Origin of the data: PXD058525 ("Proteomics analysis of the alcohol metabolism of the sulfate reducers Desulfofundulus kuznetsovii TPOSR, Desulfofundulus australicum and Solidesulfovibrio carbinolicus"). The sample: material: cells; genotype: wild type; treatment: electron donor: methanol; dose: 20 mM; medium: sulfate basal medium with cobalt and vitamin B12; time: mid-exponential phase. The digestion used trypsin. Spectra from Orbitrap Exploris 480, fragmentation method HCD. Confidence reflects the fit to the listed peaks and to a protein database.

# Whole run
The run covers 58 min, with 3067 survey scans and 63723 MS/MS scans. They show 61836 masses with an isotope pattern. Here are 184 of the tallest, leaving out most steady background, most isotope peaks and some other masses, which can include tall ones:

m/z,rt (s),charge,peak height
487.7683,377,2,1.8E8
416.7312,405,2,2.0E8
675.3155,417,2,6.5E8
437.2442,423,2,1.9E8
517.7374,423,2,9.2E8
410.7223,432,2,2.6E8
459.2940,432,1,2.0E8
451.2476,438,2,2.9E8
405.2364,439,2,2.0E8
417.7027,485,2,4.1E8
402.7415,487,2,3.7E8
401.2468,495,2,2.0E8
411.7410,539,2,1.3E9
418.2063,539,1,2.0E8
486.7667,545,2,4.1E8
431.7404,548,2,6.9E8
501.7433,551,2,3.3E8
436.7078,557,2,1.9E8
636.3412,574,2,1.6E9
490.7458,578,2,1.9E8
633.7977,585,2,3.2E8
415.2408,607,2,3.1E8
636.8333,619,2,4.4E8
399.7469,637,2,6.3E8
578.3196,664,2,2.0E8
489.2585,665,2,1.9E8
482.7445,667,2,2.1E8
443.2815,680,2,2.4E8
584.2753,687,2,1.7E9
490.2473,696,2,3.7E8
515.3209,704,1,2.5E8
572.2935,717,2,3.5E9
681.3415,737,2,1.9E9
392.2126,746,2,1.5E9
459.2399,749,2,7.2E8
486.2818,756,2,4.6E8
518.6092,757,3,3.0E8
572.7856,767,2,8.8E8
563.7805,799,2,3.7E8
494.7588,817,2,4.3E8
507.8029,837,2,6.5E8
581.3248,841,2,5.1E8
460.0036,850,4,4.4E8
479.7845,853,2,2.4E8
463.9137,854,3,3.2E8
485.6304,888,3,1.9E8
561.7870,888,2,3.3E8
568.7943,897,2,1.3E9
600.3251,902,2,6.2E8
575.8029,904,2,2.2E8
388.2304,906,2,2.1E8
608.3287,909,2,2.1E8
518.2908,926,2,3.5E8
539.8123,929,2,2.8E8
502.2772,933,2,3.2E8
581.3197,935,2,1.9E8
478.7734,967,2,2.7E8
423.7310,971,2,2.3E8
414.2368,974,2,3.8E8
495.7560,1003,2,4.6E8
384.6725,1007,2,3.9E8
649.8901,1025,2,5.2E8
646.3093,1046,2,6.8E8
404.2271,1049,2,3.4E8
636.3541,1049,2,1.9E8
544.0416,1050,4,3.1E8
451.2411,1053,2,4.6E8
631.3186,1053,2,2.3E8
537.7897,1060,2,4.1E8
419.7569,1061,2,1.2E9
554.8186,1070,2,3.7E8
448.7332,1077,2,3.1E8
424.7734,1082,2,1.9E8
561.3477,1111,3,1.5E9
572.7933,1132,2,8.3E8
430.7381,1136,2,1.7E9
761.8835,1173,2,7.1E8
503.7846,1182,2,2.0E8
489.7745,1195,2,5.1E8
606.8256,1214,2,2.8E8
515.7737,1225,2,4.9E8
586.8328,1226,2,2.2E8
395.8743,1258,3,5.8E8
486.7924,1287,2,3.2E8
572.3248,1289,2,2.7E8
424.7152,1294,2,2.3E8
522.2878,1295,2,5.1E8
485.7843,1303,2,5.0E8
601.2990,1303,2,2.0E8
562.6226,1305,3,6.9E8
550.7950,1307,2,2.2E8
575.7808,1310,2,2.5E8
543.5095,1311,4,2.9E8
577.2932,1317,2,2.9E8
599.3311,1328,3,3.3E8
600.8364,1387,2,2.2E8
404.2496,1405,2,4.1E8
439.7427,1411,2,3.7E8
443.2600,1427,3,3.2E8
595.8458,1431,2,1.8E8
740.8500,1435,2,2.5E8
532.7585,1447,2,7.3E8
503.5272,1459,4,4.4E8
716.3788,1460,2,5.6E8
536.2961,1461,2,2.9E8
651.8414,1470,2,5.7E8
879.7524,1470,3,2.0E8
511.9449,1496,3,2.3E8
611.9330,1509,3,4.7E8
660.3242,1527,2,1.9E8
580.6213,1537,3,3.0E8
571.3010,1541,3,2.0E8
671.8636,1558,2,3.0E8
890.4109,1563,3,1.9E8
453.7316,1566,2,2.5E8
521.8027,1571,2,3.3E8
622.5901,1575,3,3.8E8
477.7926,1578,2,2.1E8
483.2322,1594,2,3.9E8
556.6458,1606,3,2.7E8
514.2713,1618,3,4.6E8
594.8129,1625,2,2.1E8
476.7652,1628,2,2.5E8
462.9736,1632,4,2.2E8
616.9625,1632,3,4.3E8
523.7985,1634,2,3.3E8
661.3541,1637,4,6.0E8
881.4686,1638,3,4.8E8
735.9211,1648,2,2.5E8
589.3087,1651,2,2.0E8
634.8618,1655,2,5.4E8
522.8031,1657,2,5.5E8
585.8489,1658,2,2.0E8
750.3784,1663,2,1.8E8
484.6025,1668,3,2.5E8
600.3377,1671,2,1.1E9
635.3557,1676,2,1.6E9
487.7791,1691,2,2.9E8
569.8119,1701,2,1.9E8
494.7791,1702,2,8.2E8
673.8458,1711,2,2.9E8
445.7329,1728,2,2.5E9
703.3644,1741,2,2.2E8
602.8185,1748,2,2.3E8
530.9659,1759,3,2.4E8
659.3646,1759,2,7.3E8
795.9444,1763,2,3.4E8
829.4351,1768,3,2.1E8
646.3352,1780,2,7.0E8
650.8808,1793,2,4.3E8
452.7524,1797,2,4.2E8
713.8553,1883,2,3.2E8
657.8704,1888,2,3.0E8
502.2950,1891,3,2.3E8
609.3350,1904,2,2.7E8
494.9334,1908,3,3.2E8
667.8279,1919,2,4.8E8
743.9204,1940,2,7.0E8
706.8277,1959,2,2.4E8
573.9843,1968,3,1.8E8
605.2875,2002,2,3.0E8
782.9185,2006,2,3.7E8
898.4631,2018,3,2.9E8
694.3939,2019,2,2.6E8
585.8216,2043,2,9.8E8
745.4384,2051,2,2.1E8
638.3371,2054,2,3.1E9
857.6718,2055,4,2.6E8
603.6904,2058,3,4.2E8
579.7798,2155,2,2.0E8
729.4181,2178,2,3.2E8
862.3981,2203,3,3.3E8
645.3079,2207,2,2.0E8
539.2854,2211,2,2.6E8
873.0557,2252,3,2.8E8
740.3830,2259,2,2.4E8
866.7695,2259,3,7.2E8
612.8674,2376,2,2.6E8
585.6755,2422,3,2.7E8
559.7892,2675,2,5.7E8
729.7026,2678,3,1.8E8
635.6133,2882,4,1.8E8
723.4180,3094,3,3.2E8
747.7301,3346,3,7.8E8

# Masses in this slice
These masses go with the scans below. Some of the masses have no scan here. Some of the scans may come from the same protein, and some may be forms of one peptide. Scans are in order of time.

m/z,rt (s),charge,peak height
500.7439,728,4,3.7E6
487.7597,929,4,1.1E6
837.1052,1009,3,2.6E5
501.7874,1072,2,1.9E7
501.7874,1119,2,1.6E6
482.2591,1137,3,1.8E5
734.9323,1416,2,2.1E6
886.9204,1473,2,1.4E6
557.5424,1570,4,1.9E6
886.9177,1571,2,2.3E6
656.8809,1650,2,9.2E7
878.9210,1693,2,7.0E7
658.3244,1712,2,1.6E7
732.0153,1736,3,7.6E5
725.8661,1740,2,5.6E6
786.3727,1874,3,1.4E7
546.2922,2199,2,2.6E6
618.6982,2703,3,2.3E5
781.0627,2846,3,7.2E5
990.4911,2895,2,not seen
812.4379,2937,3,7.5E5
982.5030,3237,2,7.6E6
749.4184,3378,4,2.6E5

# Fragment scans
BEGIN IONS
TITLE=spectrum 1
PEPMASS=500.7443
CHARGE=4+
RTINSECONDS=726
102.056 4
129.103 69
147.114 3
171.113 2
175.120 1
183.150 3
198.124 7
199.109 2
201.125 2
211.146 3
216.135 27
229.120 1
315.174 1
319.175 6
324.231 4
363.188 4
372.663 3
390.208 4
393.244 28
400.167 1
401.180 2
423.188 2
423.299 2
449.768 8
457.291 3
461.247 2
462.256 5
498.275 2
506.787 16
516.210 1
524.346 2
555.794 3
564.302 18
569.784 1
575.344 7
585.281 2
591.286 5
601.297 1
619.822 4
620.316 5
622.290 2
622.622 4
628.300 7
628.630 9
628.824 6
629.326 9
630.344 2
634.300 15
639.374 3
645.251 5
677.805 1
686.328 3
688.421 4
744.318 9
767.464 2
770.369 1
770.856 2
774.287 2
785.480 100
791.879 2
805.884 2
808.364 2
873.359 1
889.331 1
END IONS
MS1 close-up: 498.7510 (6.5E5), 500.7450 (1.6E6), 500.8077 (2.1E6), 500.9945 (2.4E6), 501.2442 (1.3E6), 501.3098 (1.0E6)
Peak labels:
- 102.06: immonium E
- 175.12: y1
- 201.13: a2
- 229.12: b2
- 315.17: y7++
- 319.18: y3
- 372.66: b6++
- 390.21: y4
- 401.18: ERD internal
- 449.77: y9++
- 461.25: y5
- 498.28: y10-NH3++
- 506.79: y10++
- 516.21: RDED internal
- 555.79: y11-NH3++
- 564.30: y11++
- 591.29: y16+++
- 619.82: y12-H2O++
- 620.32: y12-NH3++
- 628.82: y12++
- 629.33: y12++ 13C
- 634.30: y17+++
- 677.81: b11-NH3++
- 686.33: y13++
- 744.32: b6
- 770.37: b13++
- 805.88: b14++
- 808.36: y15++
- 873.36: b7
Leading candidate: VERDEDEDNLRPAAASGR
Posterior probability: 99%
From: Methyl-accepting chemotaxis protein (C3Y92_00935, A0A4P6HT95, Solidesulfovibrio carbinolicus)

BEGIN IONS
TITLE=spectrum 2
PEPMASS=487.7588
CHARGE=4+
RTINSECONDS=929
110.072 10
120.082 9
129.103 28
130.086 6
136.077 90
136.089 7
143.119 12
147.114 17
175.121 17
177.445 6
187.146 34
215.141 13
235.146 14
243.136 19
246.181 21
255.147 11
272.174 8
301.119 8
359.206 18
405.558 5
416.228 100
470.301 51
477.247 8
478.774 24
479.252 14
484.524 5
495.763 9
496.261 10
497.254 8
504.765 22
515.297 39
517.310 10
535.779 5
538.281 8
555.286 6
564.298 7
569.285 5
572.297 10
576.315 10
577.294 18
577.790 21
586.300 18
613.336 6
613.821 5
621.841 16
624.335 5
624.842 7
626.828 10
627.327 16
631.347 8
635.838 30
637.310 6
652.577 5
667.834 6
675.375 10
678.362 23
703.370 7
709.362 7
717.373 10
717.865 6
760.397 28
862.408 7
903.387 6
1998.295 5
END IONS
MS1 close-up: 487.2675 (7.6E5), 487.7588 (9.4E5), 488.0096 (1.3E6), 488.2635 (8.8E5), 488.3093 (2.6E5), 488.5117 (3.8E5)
Peak labels:
- 136.08: immonium Y
- 175.12: y1
- 359.21: y3
- 416.23: y4
- 495.76: b10-H2O++
- 496.26: b10-NH3++
- 497.25: b5
- 504.77: b10++
- 515.30: y5
- 569.29: y10-H2O++
- 577.29: b11-H2O++
- 577.79: b11-NH3++
- 586.30: b11++
- 613.82: y11++
- 626.83: b12-H2O++
- 627.33: b12-NH3++
- 635.84: b12++
- 678.36: y6
- 717.37: b13++
- 760.40: y7-NH3
Leading candidate: RPAGDKPANTYVYVGPSR
Posterior probability: 98%
From: Molybdopterin oxidoreductase (C3Y92_08225, A0A4P6HJE4, Solidesulfovibrio carbinolicus)

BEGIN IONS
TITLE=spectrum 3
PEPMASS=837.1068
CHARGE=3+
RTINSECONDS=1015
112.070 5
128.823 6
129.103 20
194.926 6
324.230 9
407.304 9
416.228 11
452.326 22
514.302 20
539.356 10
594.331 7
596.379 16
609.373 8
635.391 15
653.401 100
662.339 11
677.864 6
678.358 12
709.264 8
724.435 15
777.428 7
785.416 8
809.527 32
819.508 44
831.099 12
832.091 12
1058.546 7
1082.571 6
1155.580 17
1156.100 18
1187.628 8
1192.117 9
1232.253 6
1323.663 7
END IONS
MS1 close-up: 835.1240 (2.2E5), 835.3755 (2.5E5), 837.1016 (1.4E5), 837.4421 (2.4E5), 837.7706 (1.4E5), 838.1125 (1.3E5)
Compared with scan 2, the neutral mass is about 561.29 Da heavier. Shared peaks include scan 2's y4 and y6. Shifted by that mass, divided by the ion's charge: that scan's b5 to 1058.55 (b11 here), b10++ to 785.42 (b16++ here).
Peak labels:
- 416.23: y4
- 662.34: y12++
- 677.86: b14++
- 678.36: y6
- 777.43: y7
- 785.42: b16++
- 831.10: parent-H2O+++
- 1058.55: b11
- 1155.58: y10
- 1323.66: y12
Leading candidate: KAFGASRPAGDKPANTYVYVGPSR
Posterior probability: 90%
From: Molybdopterin oxidoreductase (C3Y92_08225, A0A4P6HJE4, Solidesulfovibrio carbinolicus)

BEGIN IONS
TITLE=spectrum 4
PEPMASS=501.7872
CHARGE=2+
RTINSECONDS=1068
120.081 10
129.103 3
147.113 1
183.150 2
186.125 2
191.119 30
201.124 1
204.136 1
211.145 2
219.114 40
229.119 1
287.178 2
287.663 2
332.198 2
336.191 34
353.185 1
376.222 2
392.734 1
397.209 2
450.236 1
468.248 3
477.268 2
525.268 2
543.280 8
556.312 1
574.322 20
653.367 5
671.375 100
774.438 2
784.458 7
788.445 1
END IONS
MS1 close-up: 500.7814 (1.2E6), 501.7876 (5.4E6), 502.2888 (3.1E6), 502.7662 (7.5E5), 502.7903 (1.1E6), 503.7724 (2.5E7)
Peak labels:
- 120.08: immonium F
- 129.10: y1-H2O
- 147.11: y1
- 183.15: IP-CO internal
- 186.13: y2-H2O
- 191.12: a2
- 204.14: y2
- 211.15: IP internal
- 219.11: b2
- 287.66: y6++
- 332.20: b3
- 336.19: y7++
- 376.22: y4
- 392.73: y8++
- 397.21: PPTT internal
- 468.25: PPTTA internal
- 477.27: y5
- 525.27: PPTTAG internal
- 556.31: y6-H2O
- 574.32: y6
- 653.37: y7-H2O
- 671.38: y7
- 784.46: y8
Leading candidate: AFIPPTTAGK
Posterior probability: 99%
From: Methyl-accepting chemotaxis protein (C3Y92_00935, A0A4P6HT95, Solidesulfovibrio carbinolicus)

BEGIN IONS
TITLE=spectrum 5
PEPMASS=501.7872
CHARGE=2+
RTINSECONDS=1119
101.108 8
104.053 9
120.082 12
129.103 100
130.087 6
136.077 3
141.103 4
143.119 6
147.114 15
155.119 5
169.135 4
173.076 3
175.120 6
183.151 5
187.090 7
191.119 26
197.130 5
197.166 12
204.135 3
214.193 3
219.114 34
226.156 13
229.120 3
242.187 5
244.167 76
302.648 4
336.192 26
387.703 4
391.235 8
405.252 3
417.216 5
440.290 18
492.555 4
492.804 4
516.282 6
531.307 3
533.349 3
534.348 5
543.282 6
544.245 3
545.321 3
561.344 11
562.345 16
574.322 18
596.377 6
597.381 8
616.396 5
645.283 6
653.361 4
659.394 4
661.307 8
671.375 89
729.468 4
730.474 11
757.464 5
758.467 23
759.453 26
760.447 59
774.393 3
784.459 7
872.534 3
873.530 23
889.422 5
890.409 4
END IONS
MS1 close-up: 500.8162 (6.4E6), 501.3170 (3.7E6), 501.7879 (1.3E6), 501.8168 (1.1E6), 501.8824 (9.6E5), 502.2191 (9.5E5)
The same precursor as scan 4. The peaks in common include that scan's b2, y1, y2, y6, y7, y7++ and y8.
Peak labels:
- 101.11: immonium K
- 120.08: immonium F
- 129.10: y1-H2O
- 130.09: y1-NH3
- 147.11: y1
- 191.12: a2
- 204.14: y2
- 219.11: b2
- 336.19: y7++
- 574.32: y6
- 653.36: y7-H2O
- 671.38: y7
- 784.46: y8
Leading candidate: AFIPPTTAGK
Posterior probability: 99%
From: Methyl-accepting chemotaxis protein (C3Y92_00935, A0A4P6HT95, Solidesulfovibrio carbinolicus)
Probable co-eluting peptide: KIYGVPVPK (2+, m/z 500.82): b2 242.19, y2 244.17, b3 405.25, y4 440.29, b5 561.34, y6 596.38, b7 757.46, y8 872.53

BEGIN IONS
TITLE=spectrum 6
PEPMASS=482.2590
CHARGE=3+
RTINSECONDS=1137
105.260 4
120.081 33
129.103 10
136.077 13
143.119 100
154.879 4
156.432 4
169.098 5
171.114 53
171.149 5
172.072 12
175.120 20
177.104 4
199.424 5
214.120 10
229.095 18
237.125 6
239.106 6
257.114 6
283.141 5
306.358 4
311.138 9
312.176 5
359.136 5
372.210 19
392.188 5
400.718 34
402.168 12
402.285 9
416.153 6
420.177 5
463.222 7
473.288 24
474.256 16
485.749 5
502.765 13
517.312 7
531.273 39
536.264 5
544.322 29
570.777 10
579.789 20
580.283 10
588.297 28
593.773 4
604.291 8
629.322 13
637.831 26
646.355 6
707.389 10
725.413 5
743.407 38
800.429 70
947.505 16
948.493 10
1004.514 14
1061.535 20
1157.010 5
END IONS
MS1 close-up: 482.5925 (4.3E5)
Peak labels:
- 120.08: immonium F
- 143.12: a2
- 171.11: b2
- 172.07: NG internal
- 175.12: y1
- 214.12: VN internal
- 229.10: NGG internal
- 372.21: y6++
- 400.72: y7++
- 402.29: y3
- 474.26: y8++
- 502.77: y9++
- 517.31: y4
- 531.27: y10++
- 579.79: y11-NH3++
- 588.30: y11++
- 629.32: y5-NH3
- 637.83: y12++
- 646.36: y5
- 743.41: y6
- 800.43: y7
- 947.51: y8
- 1004.51: y9
- 1061.54: y10
Leading candidate: AVVNGGFGPEDVKR
Posterior probability: 99%
From: Molybdopterin oxidoreductase (C3Y92_08225, A0A4P6HJE4, Solidesulfovibrio carbinolicus)

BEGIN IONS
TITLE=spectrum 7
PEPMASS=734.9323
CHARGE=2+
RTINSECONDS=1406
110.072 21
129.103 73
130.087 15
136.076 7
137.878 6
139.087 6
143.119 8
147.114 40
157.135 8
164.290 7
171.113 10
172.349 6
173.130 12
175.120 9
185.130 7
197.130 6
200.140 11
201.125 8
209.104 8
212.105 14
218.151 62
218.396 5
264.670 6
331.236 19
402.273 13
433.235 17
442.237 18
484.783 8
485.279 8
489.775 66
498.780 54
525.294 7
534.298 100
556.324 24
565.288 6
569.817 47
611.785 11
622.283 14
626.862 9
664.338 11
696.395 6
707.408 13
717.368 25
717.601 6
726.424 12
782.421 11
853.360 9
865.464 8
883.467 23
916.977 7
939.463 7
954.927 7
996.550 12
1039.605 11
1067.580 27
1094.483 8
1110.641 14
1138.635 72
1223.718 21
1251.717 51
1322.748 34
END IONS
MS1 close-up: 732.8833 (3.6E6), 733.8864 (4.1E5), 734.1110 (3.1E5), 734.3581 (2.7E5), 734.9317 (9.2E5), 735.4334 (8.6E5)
Peak labels:
- 129.10: y1-H2O
- 130.09: y1-NH3
- 143.12: VA-CO internal
- 147.11: y1
- 157.14: LA-CO internal
- 171.11: VA internal
- 185.13: LA internal
- 200.14: y2-H2O
- 201.13: y2-NH3
- 218.15: y2
- 331.24: y3
- 402.27: y4
- 433.24: b9-H2O++
- 442.24: b9++
- 489.78: b10-H2O++
- 498.78: b10++
- 525.29: b11-H2O++
- 534.30: b11++
- 556.32: b6
- 569.82: b12++
- 726.42: parent-NH3++
- 782.42: b8
- 865.46: b9-H2O
- 883.47: b9
- 996.55: b10
- 1067.58: b11
- 1138.64: b12
- 1223.72: a13
- 1251.72: b13
- 1322.75: b14
Leading candidate: RATGVAPETLAAIAK
Posterior probability: 99%
From: Molybdopterin oxidoreductase (C3Y92_08225, A0A4P6HJE4, Solidesulfovibrio carbinolicus)

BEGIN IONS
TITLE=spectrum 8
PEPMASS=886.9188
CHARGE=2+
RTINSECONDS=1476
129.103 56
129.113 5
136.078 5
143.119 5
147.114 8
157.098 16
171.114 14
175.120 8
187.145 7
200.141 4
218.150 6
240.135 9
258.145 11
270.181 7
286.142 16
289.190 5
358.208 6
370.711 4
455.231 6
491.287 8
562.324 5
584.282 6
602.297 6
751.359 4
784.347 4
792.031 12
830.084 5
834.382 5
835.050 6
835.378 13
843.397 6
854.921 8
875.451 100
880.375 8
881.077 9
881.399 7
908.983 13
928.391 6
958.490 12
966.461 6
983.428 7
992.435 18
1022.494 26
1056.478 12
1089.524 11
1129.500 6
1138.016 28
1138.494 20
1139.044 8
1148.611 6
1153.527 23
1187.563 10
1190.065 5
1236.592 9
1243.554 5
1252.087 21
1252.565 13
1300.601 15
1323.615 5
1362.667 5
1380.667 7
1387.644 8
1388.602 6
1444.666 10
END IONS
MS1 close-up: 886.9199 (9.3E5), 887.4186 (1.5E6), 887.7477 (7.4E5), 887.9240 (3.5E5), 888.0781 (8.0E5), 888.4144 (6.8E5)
Peak labels:
- 129.10: y1-H2O
- 143.12: a2
- 147.11: y1
- 171.11: b2
- 200.14: y2-H2O
- 218.15: y2
- 240.14: b3-H2O
- 258.15: b3
- 289.19: y3
- 455.23: b6-H2O
- 491.29: y5
- 562.32: y6
- 602.30: b7-H2O
- 751.36: b8
- 854.92: parent-CH4SO++
- 875.45: y9
- 880.38: b9-H2O
- 958.49: y10-CH4SO
- 1022.49: y10
- 1153.53: y11
- 1300.60: y12
- 1387.64: y13
- 1444.67: y14
Leading candidate: LGSAGSFMM[+15.9949]PSEATTAAK
Posterior probability: 98%
From: Molybdopterin oxidoreductase (C3Y92_08225, A0A4P6HJE4, Solidesulfovibrio carbinolicus)

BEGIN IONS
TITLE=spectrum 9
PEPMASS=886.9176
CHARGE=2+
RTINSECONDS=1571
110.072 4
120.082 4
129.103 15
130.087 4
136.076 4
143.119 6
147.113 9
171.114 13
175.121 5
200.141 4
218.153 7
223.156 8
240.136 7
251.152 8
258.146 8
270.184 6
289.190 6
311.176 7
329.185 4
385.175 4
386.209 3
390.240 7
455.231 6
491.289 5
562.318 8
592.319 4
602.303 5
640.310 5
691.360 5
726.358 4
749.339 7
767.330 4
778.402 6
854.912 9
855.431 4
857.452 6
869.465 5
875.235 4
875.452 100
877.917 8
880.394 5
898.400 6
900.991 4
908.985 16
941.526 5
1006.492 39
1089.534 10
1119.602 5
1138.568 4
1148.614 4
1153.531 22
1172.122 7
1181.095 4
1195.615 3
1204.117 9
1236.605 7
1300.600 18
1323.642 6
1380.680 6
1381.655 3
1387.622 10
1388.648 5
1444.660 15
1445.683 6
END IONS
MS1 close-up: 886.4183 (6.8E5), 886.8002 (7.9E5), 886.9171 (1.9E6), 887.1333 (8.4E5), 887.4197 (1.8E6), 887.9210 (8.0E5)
The same precursor as scan 8, but 2 min later. A modification may sit on another residue here, which would move the fragments between the two sites. Shared peaks include that scan's y3, y5, y6, y9, y11, y12, y13 and y14.
Peak labels:
- 120.08: immonium F
- 129.10: y1-H2O
- 130.09: y1-NH3
- 143.12: a2
- 147.11: y1
- 171.11: b2
- 200.14: y2-H2O
- 218.15: y2
- 240.14: b3-H2O
- 258.15: b3
- 289.19: y3
- 311.18: b4-H2O
- 329.19: b4
- 385.18: PSEA internal
- 386.21: b5
- 390.24: y4
- 455.23: b6-H2O
- 491.29: y5
- 562.32: y6
- 602.30: b7-H2O
- 691.36: y7
- 749.34: b8-H2O
- 767.33: b8
- 778.40: y8
- 857.45: y9-H2O
- 875.45: y9
- 877.92: parent-H2O++
- 898.40: b9
- 1006.49: y10
- 1089.53: y11-CH4SO
- 1153.53: y11
- 1236.61: y12-CH4SO
- 1300.60: y12
- 1323.64: y13-CH4SO
- 1387.62: y13
- 1444.66: y14
Leading candidate: LGSAGSFM[+15.9949]MPSEATTAAK
Posterior probability: 98%
From: Molybdopterin oxidoreductase (C3Y92_08225, A0A4P6HJE4, Solidesulfovibrio carbinolicus)

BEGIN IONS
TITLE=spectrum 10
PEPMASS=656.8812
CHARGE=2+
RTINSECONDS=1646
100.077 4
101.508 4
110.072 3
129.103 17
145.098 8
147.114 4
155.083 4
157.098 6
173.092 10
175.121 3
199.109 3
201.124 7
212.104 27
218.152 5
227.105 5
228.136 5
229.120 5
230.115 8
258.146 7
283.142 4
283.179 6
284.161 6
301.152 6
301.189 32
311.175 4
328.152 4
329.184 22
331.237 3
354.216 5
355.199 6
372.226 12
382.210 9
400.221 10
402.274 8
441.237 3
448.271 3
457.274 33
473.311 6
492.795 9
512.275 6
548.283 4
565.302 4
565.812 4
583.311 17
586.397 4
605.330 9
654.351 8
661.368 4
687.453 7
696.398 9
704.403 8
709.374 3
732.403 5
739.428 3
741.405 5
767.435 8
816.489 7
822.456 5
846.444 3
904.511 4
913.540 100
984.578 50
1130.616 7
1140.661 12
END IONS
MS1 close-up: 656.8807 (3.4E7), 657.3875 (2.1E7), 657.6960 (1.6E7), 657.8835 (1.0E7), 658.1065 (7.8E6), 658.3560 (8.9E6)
Against scan 7, the neutral mass is about 156.10 Da lighter. Shared peaks include that scan's y1, y2, y3 and y4. Shifted by that mass: that scan's b6 to 400.22 (b5 here).
Peak labels:
- 129.10: y1-H2O
- 145.10: a2
- 147.11: y1
- 155.08: b2-H2O
- 157.10: GV internal
- 173.09: b2
- 199.11: PE-CO internal
- 201.12: y2-NH3
- 212.10: b3-H2O
- 218.15: y2
- 227.11: PE internal
- 228.14: GVA internal
- 230.12: b3
- 258.15: TGV internal
- 301.19: a4
- 311.18: b4-H2O
- 328.15: PET internal
- 329.18: b4
- 331.24: y3
- 372.23: a5
- 382.21: b5-H2O
- 400.22: b5
- 402.27: y4
- 441.24: PETL internal
- 448.27: y9-H2O++
- 457.27: y9++
- 473.31: y5
- 492.80: y10++
- 512.28: PETLA internal
- 583.31: PETLAA internal
- 586.40: y6
- 816.49: y8
- 913.54: y9
- 984.58: y10
- 1140.66: y12
Leading candidate: ATGVAPETLAAIAK
Posterior probability: 99%
From: Molybdopterin oxidoreductase (C3Y92_08225, A0A4P6HJE4, Solidesulfovibrio carbinolicus)
Probable co-eluting peptide: EVIFHTLPESLVDKNTK (3+, m/z 657.36): b2 229.12, y5 605.33, y6 704.40, y8 904.51, y10 1130.62

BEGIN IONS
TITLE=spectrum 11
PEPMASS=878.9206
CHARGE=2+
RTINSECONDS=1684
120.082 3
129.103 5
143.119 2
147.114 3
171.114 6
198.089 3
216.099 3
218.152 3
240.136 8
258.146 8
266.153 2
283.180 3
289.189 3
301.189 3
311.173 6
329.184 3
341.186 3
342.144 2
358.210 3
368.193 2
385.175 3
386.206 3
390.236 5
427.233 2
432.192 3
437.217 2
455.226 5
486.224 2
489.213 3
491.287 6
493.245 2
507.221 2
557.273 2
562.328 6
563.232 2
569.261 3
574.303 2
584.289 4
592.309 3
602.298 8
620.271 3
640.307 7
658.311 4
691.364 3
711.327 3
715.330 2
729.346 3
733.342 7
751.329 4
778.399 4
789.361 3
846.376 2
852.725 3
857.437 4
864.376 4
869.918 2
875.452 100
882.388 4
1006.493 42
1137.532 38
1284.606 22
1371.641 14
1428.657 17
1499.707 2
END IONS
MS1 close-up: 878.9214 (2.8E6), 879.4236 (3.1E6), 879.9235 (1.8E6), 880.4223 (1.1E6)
Against scan 9, this peptide measures about 15.99 Da lighter. The peaks in common include scan 9's y3, y4, y5, y6, y7, y8, y9 and y10. Moved by the same mass: that scan's b9 to 882.39, y11 to 1137.53, y12 to 1284.61, y13 to 1371.64, y14 to 1428.66.
Peak labels:
- 120.08: immonium F
- 129.10: y1-H2O
- 143.12: a2
- 147.11: y1
- 171.11: b2
- 198.09: GSA-H2O internal
- 216.10: GSA internal
- 218.15: y2
- 240.14: b3-H2O
- 258.15: b3
- 289.19: y3
- 301.19: a4
- 311.17: b4-H2O
- 329.18: b4
- 358.21: a5
- 368.19: b5-H2O
- 385.18: PSEA internal
- 386.21: b5
- 390.24: y4
- 455.23: b6-H2O
- 486.22: PSEAT internal
- 491.29: y5
- 562.33: y6
- 602.30: b7-H2O
- 691.36: y7
- 733.34: b8-H2O
- 778.40: y8
- 857.44: y9-H2O
- 864.38: b9-H2O
- 869.92: parent-H2O++
- 875.45: y9
- 882.39: b9
- 1006.49: y10
- 1137.53: y11
- 1284.61: y12
- 1371.64: y13
- 1428.66: y14
- 1499.71: y15
Leading candidate: LGSAGSFMMPSEATTAAK
Posterior probability: 99%
From: Molybdopterin oxidoreductase (C3Y92_08225, A0A4P6HJE4, Solidesulfovibrio carbinolicus)

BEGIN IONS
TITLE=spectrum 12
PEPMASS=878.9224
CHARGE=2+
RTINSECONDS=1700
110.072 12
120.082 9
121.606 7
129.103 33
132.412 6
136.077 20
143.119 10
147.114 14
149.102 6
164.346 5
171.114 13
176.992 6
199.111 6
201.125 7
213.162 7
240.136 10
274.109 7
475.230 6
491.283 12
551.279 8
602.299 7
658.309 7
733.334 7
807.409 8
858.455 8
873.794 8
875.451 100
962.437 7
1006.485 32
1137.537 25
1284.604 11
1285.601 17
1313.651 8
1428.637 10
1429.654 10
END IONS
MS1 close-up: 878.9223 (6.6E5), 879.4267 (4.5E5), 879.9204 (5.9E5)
The same precursor as scan 11 and at about the same time. Recurring here: scan 11's b2, y1, y5, y9, y10, y11, y12 and y14.
Peak labels:
- 120.08: immonium F
- 129.10: y1-H2O
- 143.12: a2
- 147.11: y1
- 171.11: b2
- 201.13: y2-NH3
- 240.14: b3-H2O
- 491.28: y5
- 602.30: b7-H2O
- 733.33: b8-H2O
- 875.45: y9
- 1006.49: y10
- 1137.54: y11
- 1284.60: y12
- 1285.60: y12 13C
- 1428.64: y14
Leading candidate: LGSAGSFMMPSEATTAAK
Posterior probability: 90%
From: Molybdopterin oxidoreductase (C3Y92_08225, A0A4P6HJE4, Solidesulfovibrio carbinolicus)

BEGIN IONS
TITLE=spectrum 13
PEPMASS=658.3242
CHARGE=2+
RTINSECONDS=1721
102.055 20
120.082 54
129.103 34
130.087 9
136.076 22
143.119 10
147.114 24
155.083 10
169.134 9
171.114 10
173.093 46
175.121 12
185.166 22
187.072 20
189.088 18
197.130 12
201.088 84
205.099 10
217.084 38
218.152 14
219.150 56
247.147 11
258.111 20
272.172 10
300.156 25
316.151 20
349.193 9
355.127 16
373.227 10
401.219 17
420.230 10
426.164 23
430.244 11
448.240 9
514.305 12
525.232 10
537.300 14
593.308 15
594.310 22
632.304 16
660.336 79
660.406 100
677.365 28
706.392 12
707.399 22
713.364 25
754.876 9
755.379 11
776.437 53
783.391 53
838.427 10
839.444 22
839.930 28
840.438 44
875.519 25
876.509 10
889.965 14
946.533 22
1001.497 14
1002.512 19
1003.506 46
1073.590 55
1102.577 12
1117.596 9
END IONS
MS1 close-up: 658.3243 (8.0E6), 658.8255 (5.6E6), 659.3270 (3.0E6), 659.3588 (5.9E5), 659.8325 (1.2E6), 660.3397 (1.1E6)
Peak labels:
- 102.06: immonium E
- 136.08: immonium Y
- 175.12: y1
- 189.09: a2
- 217.08: b2
- 316.15: b3
- 430.24: y4
- 593.31: y5
- 706.39: y6
Leading candidate: SEVYMLYSPAR
Posterior probability: 90%
From: Molybdopterin oxidoreductase (C3Y92_08225, A0A4P6HJE4, Solidesulfovibrio carbinolicus)

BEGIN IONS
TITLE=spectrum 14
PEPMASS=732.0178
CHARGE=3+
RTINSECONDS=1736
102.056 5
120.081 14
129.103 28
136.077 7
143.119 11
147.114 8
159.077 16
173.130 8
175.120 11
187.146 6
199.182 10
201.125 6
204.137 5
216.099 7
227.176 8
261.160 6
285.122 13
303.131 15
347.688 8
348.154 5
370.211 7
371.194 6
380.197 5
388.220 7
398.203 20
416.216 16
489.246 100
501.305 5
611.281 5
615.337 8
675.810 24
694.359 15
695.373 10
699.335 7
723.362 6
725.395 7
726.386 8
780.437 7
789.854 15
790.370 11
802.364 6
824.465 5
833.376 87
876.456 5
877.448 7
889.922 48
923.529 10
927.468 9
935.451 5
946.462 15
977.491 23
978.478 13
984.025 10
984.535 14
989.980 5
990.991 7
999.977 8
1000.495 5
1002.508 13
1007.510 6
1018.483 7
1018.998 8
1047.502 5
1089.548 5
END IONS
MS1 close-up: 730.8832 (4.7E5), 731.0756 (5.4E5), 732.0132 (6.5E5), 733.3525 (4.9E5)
Peak labels:
- 102.06: immonium E
- 120.08: immonium F
- 159.08: b2
- 173.13: SL-CO internal
- 175.12: y1
- 199.18: LI-CO internal
- 201.13: SL internal
- 216.10: b3
- 227.18: LI internal
- 285.12: b4-H2O
- 303.13: b4
- 347.69: y5++
- 388.22: a5
- 398.20: b5-H2O
- 416.22: b5
- 489.25: y8++
- 611.28: y10++
- 675.81: y11++
- 694.36: y5
- 789.85: y13++
- 833.38: y14++
- 889.92: y15++
- 946.46: y16++
- 977.49: y8
- 989.98: y17++
- 1018.48: y18++
Leading candidate: TGGSLISLDEEDPADSRFER
Posterior probability: 99%
From: Methyl-accepting chemotaxis protein (C3Y92_00935, A0A4P6HT95, Solidesulfovibrio carbinolicus)

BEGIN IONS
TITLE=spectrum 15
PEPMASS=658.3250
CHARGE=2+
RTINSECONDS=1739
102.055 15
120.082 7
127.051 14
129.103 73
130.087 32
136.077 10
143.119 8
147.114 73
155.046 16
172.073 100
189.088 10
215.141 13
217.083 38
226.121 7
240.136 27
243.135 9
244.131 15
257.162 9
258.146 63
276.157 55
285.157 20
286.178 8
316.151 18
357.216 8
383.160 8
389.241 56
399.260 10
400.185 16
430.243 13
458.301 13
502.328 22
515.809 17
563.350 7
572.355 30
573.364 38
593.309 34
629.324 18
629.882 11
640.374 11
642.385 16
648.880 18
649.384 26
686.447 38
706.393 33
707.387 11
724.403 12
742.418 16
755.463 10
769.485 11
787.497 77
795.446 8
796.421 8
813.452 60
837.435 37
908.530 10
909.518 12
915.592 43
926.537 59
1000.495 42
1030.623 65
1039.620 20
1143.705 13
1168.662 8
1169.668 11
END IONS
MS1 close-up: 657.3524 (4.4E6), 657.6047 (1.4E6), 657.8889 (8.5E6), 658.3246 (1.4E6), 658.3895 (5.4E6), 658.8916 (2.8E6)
Same precursor as scan 13 and at about the same time. The peaks in common include that scan's b2, b3, y4, y5 and y6.
Peak labels:
- 102.06: immonium E
- 136.08: immonium Y
- 189.09: a2
- 217.08: b2
- 316.15: b3
- 430.24: y4
- 593.31: y5
- 706.39: y6
- 837.44: y7
- 1000.50: y8
Leading candidate: SEVYMLYSPAR
Posterior probability: 90%
From: Molybdopterin oxidoreductase (C3Y92_08225, A0A4P6HJE4, Solidesulfovibrio carbinolicus)
Probable co-eluting peptide: GNLDKTLAILEK (2+, m/z 657.89): y1 147.11, b2 172.07, y2 276.16, b3 285.16, y3 389.24, b4 400.19, y4 502.33, y5 573.36, y6 686.45, b7 742.42, y7 787.50, b8 813.45, y8 915.59, b9 926.54, y9 1030.62, b10 1039.62, y10 1143.71, b11 1168.66

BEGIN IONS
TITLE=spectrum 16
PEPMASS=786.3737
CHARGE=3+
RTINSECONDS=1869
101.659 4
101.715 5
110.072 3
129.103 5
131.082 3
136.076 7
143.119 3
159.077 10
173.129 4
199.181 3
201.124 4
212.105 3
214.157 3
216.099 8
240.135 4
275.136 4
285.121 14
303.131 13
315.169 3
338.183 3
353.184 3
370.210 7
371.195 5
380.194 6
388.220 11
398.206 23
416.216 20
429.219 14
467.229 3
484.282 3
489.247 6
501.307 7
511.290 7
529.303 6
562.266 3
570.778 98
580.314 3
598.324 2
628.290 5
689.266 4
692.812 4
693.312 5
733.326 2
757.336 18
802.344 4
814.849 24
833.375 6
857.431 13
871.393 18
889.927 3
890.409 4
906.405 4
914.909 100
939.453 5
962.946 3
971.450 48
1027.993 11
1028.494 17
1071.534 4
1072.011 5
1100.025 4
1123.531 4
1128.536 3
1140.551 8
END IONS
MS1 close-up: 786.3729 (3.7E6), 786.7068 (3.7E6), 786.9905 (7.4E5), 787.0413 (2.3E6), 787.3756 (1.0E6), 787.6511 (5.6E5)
Against scan 14, the neutral mass is about 163.07 Da heavier. Shared peaks include scan 14's b2, b3, b4 and b5. Shifted by that mass, divided by the ion's charge: that scan's y1 to 338.18 (y2 here), y5 to 857.43 (y6 here), y5++ to 429.22 (y6++ here), y8 to 1140.55 (y9 here), y8++ to 570.78 (y9++ here).
Peak labels:
- 131.08: a2
- 136.08: immonium Y
- 159.08: b2
- 173.13: SL-CO internal
- 201.12: SL internal
- 216.10: b3
- 275.14: a4
- 285.12: b4-H2O
- 303.13: b4
- 315.17: GGSL internal
- 338.18: y2
- 388.22: a5
- 398.21: b5-H2O
- 416.22: b5
- 429.22: y6++
- 467.23: y3
- 501.31: a6
- 511.29: b6-H2O
- 529.30: b6
- 562.27: y9-NH3++
- 570.78: y9++
- 598.32: b7-H2O
- 628.29: y10++
- 692.81: y11++
- 693.31: y11++ 13C
- 757.34: y12++
- 814.85: y13++
- 857.43: y6
- 871.39: y14++
- 914.91: y15++
- 962.95: y16-NH3++
- 971.45: y16++
- 1027.99: y17++
- 1028.49: y17++ 13C
- 1100.03: y19++
- 1123.53: y9-NH3
- 1128.54: y20++
- 1140.55: y9
Leading candidate: TGGSLISLDEEDPADSRFERY
Posterior probability: 99%
From: Methyl-accepting chemotaxis protein (C3Y92_00935, A0A4P6HT95, Solidesulfovibrio carbinolicus)

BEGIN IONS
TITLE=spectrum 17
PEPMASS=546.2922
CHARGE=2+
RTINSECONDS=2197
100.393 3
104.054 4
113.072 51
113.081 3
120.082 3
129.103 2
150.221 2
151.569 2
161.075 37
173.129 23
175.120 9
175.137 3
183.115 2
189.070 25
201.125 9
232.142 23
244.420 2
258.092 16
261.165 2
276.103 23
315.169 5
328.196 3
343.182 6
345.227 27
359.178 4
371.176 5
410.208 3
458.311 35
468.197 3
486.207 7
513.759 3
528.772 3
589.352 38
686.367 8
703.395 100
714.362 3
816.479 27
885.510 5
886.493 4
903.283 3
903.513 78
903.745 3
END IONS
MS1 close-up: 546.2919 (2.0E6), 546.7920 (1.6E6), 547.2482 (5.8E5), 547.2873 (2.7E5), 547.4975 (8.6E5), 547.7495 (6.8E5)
Peak labels:
- 104.05: immonium M
- 161.08: a2
- 173.13: SL-CO internal
- 175.12: y1
- 183.12: SL-H2O internal
- 189.07: b2
- 201.13: SL internal
- 232.14: y2
- 258.09: b3-H2O
- 276.10: b3
- 315.17: SLN internal
- 328.20: y3-NH3
- 345.23: y3
- 359.18: LNM internal
- 371.18: b4-H2O
- 458.31: y4
- 486.21: b5-NH3
- 589.35: y5
- 686.37: y6-NH3
- 703.40: y6
- 816.48: y7
- 885.51: y8-H2O
- 886.49: y8-NH3
- 903.51: y8
Leading candidate: GMSLNMLLGR
Posterior probability: 99%
From: Molybdopterin oxidoreductase (C3Y92_08225, A0A4P6HJE4, Solidesulfovibrio carbinolicus)

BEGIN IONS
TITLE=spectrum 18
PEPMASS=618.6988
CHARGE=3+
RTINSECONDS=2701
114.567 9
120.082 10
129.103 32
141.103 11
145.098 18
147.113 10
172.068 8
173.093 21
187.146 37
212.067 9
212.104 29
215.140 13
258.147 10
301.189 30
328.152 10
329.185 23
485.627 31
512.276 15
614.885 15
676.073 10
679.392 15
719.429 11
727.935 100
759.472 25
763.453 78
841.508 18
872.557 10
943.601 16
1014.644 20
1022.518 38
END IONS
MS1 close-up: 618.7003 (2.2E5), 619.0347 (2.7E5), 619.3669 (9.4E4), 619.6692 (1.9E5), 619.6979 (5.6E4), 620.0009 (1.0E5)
Against scan 10, this peptide measures about 541.33 Da heavier. Shared peaks include that scan's b2, b4 and y1. Shifted by that mass, divided by the ion's charge: scan 10's y2 to 759.47 (y8 here), y3 to 872.56 (y9 here), y4 to 943.60 (y10 here), y5 to 1014.64 (y11 here), y9++ to 727.94 (y15++ here).
Peak labels:
- 129.10: y1-H2O
- 145.10: a2
- 147.11: y1
- 173.09: b2
- 187.15: TL-CO internal
- 212.10: b3-H2O
- 215.14: TL internal
- 258.15: TGV internal
- 301.19: a4
- 328.15: PET internal
- 329.19: b4
- 512.28: PETLA internal
- 614.89: y13++
- 719.43: y15-NH3++
- 727.94: y15++
- 759.47: y8
- 763.45: y16++
- 841.51: y18++
- 872.56: y9
- 943.60: y10
- 1014.64: y11
Leading candidate: ATGVAPETLAAIAKALASAK
Posterior probability: 90%
From: Molybdopterin oxidoreductase (C3Y92_08225, A0A4P6HJE4, Solidesulfovibrio carbinolicus)

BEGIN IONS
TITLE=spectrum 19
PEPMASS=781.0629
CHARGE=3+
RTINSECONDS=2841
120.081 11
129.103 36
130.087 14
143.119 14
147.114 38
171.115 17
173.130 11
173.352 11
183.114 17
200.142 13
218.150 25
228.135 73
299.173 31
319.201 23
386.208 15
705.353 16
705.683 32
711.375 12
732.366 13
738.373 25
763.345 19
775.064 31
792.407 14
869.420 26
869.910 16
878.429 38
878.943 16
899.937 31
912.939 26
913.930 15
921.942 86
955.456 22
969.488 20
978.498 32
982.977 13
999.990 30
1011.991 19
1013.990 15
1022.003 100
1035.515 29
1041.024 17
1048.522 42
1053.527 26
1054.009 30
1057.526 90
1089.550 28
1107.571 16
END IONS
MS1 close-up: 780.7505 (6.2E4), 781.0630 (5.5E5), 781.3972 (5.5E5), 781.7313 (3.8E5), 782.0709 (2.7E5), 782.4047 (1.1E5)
Peak labels:
- 129.10: y1-H2O
- 130.09: y1-NH3
- 143.12: AV-CO internal
- 147.11: y1
- 171.12: AV internal
- 200.14: a3
- 218.15: y2
- 228.14: b3
- 299.17: b4
- 319.20: y3
- 386.21: b5
- 705.35: y21+++
- 705.68: y21+++ 13C
- 738.37: y22+++
- 775.06: parent-H2O+++
- 792.41: y15++
- 869.42: y17-H2O++
- 869.91: y17-NH3++
- 878.43: y17++
- 912.94: y18-H2O++
- 921.94: y18++
- 955.46: b11-H2O
- 969.49: y19-H2O++
- 978.50: y19++
- 1022.00: y20++
- 1048.52: y21-H2O++
- 1057.53: y21++
Leading candidate: GAVASISGDNTGTINEVLTALTAK plus a potassium ion in place of a proton (+37.956 Da), site not determined
Posterior probability: 40%
Next best: anything else - 60%
From: Molybdopterin oxidoreductase (C3Y92_08225, A0A4P6HJE4, Solidesulfovibrio carbinolicus), if the peptide is right

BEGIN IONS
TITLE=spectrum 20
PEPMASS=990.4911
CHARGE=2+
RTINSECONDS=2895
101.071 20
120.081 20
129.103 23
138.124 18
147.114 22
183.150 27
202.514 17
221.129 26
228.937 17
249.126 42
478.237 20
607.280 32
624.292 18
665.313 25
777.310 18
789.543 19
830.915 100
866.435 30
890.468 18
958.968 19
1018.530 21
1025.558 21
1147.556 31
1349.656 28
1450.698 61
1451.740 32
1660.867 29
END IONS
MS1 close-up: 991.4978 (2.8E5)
Peak labels:
- 101.07: immonium Q
- 120.08: immonium F
- 129.10: y1-H2O
- 147.11: y1
- 221.13: a2
- 249.13: b2
- 478.24: y4
- 607.28: y5
- 830.92: y14++
- 866.44: y15++
- 890.47: y8
- 1018.53: y9
- 1147.56: y10
- 1349.66: y11
- 1450.70: y12
Leading candidate: TFAPITW[+15.9949]EQALVEMAEK
Posterior probability: 90%
From: Molybdopterin oxidoreductase (C3Y92_08225, A0A4P6HJE4, Solidesulfovibrio carbinolicus)

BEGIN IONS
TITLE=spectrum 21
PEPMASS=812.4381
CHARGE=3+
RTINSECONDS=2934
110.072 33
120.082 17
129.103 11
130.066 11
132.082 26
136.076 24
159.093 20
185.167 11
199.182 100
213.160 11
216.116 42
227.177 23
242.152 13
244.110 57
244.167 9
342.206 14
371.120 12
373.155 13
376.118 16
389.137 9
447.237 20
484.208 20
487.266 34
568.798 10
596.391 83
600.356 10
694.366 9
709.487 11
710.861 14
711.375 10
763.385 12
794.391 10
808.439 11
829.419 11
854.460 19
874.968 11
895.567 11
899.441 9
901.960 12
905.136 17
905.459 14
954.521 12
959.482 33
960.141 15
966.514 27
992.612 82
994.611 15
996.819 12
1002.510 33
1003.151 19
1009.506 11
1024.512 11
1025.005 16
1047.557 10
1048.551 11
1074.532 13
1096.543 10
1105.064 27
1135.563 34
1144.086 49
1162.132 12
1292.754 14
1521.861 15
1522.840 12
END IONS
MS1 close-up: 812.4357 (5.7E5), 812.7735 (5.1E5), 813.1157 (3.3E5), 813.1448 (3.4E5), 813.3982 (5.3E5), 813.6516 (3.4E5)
Peak labels:
- 129.10: y1-H2O
- 159.09: immonium W
- 199.18: a2
- 227.18: b2
- 244.17: y2
- 342.21: b3
- 596.39: y5
- 709.49: y6
- 854.46: y13++
- 895.57: y7
- 954.52: y15++
- 992.61: y8
- 1047.56: y17++
- 1096.54: y18-NH3++
- 1105.06: y18++
- 1292.75: y10
- 1521.86: y12
Leading candidate: LIDDASIWTQNWPWIPRVPK
Posterior probability: 90%
From: Molybdopterin oxidoreductase (C3Y92_08225, A0A4P6HJE4, Solidesulfovibrio carbinolicus)

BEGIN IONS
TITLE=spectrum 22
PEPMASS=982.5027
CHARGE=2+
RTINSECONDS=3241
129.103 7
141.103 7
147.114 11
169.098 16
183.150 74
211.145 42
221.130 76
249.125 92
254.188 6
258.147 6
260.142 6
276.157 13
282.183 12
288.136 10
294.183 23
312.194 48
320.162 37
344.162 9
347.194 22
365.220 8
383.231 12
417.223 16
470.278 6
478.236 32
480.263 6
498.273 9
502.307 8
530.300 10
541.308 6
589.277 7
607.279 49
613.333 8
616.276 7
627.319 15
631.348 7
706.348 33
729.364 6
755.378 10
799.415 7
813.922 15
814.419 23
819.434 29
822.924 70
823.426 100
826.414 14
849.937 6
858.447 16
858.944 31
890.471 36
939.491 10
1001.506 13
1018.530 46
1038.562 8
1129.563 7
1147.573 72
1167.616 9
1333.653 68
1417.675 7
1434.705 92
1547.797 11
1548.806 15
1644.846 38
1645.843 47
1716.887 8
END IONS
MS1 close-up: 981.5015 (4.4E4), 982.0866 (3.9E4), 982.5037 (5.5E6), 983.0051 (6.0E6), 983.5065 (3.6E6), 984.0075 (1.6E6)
Against scan 20, this peptide measures about 15.98 Da lighter. Recurring here: scan 20's b2, y1, y4, y5, y8, y9 and y10. Shifted by that mass, divided by the ion's charge: scan 20's y11 to 1333.65, y12 to 1434.71, y14++ to 822.92, y15++ to 858.45.
Peak labels:
- 129.10: y1-H2O
- 141.10: AP-CO internal
- 147.11: y1
- 169.10: AP internal
- 183.15: PI-CO internal
- 211.15: PI internal
- 221.13: a2
- 249.13: b2
- 258.15: y2-H2O
- 260.14: TW-CO internal
- 276.16: y2
- 282.18: API internal
- 288.14: TW internal
- 294.18: PIT-H2O internal
- 312.19: PIT internal
- 320.16: b3
- 347.19: y3
- 383.23: APIT internal
- 478.24: y4
- 498.27: PITW internal
- 502.31: a5
- 530.30: b5
- 607.28: y5
- 613.33: b6-H2O
- 627.32: PITWE internal
- 631.35: b6
- 706.35: y6
- 755.38: PITWEQ internal
- 799.42: b7-H2O
- 813.92: y14-H2O++
- 814.42: y14-H2O++ 13C
- 819.43: y7
- 822.92: y14++
- 823.43: y14++ 13C
- 849.94: y15-NH3++
- 858.45: y15++
- 858.94: y15++ 13C
- 890.47: y8
- 1001.51: y9-NH3
- 1018.53: y9
- 1129.56: y10-H2O
- 1147.57: y10
- 1333.65: y11
- 1417.68: y12-NH3
- 1434.71: y12
- 1547.80: y13
- 1548.81: y13 13C
- 1644.85: y14
- 1645.84: y14 13C
Leading candidate: TFAPITWEQALVEMAEK
Posterior probability: 99%
From: Molybdopterin oxidoreductase (C3Y92_08225, A0A4P6HJE4, Solidesulfovibrio carbinolicus)

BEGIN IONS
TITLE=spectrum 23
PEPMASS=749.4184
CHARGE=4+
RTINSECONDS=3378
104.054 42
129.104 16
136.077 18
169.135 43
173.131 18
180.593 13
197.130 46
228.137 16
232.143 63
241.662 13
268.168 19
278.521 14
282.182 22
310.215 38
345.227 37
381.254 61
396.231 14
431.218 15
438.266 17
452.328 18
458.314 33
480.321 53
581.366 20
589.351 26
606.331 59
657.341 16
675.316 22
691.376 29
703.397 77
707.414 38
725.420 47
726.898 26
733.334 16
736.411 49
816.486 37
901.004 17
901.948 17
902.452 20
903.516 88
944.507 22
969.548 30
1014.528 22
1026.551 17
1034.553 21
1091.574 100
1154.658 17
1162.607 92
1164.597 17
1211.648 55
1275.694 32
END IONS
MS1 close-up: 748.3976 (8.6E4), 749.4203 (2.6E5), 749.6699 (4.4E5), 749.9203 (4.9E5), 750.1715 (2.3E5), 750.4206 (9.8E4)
Against scan 17, the neutral mass is about 1903.07 Da heavier. The peaks in common include that scan's y2, y3, y4, y5, y6, y7 and y8.
Peak labels:
- 104.05: immonium M
- 169.14: PV-CO internal
- 197.13: PV internal
- 228.14: LN internal
- 232.14: y2
- 268.17: APV internal
- 282.18: b3
- 310.22: PLV internal
- 345.23: y3
- 381.25: b4
- 452.33: a5
- 458.31: y4
- 480.32: b5
- 581.37: b6
- 589.35: y5
- 703.40: y6
- 707.41: b8-H2O
- 725.42: b8
- 736.41: y14++
- 816.49: y7
- 903.52: y8
- 969.55: b10
- 1026.55: b11
- 1034.55: y9
- 1091.57: y10
- 1162.61: y11
- 1211.65: b13
- 1275.69: y12
Leading candidate: APLVVTGSPFGQGLGAAPVIAGMSLNMLLGR
Posterior probability: 98%
From: Molybdopterin oxidoreductase (C3Y92_08225, A0A4P6HJE4, Solidesulfovibrio carbinolicus)

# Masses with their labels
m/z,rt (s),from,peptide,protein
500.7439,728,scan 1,VERDEDEDNLRPAAASGR,Methyl-accepting chemotaxis protein (A0A4P6HT95)
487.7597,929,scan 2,RPAGDKPANTYVYVGPSR,Molybdopterin oxidoreductase (A0A4P6HJE4)
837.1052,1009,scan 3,KAFGASRPAGDKPANTYVYVGPSR,Molybdopterin oxidoreductase (A0A4P6HJE4)
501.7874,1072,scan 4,AFIPPTTAGK,Methyl-accepting chemotaxis protein (A0A4P6HT95)
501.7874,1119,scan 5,AFIPPTTAGK,Methyl-accepting chemotaxis protein (A0A4P6HT95)
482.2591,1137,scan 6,AVVNGGFGPEDVKR,Molybdopterin oxidoreductase (A0A4P6HJE4)
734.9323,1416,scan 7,RATGVAPETLAAIAK,Molybdopterin oxidoreductase (A0A4P6HJE4)
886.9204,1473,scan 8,LGSAGSFMM[+15.9949]PSEATTAAK,Molybdopterin oxidoreductase (A0A4P6HJE4)
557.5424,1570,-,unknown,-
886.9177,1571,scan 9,LGSAGSFM[+15.9949]MPSEATTAAK,Molybdopterin oxidoreductase (A0A4P6HJE4)
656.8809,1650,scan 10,ATGVAPETLAAIAK,Molybdopterin oxidoreductase (A0A4P6HJE4)
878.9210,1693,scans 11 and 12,LGSAGSFMMPSEATTAAK,Molybdopterin oxidoreductase (A0A4P6HJE4)
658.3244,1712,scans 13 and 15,SEVYMLYSPAR,Molybdopterin oxidoreductase (A0A4P6HJE4)
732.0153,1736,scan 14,TGGSLISLDEEDPADSRFER,Methyl-accepting chemotaxis protein (A0A4P6HT95)
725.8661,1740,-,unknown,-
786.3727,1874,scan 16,TGGSLISLDEEDPADSRFERY,Methyl-accepting chemotaxis protein (A0A4P6HT95)
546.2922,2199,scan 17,GMSLNMLLGR,Molybdopterin oxidoreductase (A0A4P6HJE4)
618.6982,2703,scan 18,ATGVAPETLAAIAKALASAK,Molybdopterin oxidoreductase (A0A4P6HJE4)
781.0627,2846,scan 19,GAVASISGDNTGTINEVLTALTAK with a potassium ion in place of a proton (+37.956 Da) (unlocalised) (only a guess),"Molybdopterin oxidoreductase (A0A4P6HJE4), if the peptide is right"
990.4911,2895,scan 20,TFAPITW[+15.9949]EQALVEMAEK,Molybdopterin oxidoreductase (A0A4P6HJE4)
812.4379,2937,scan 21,LIDDASIWTQNWPWIPRVPK,Molybdopterin oxidoreductase (A0A4P6HJE4)
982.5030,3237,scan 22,TFAPITWEQALVEMAEK,Molybdopterin oxidoreductase (A0A4P6HJE4)
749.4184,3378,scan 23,APLVVTGSPFGQGLGAAPVIAGMSLNMLLGR,Molybdopterin oxidoreductase (A0A4P6HJE4)

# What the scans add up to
- Scans 1, 4, 5, 14 and 16: 4 peptides of Methyl-accepting chemotaxis protein (C3Y92_00935, A0A4P6HT95, Solidesulfovibrio carbinolicus). These scans cover residues 470-487, 489-498 and 508-528 of its 528 residues.
- Scans 2, 3, 6, 7, 8, 9, 10, 11, 12, 13, 15, 17, 18, 20, 21, 22 and 23: 12 peptides of Molybdopterin oxidoreductase (C3Y92_08225, A0A4P6HJE4, Solidesulfovibrio carbinolicus). These scans cover residues 28-47, 97-107, 118-134, 164-181, 221-244 and 290-354 of its 716 residues. Scan 19 may belong here too.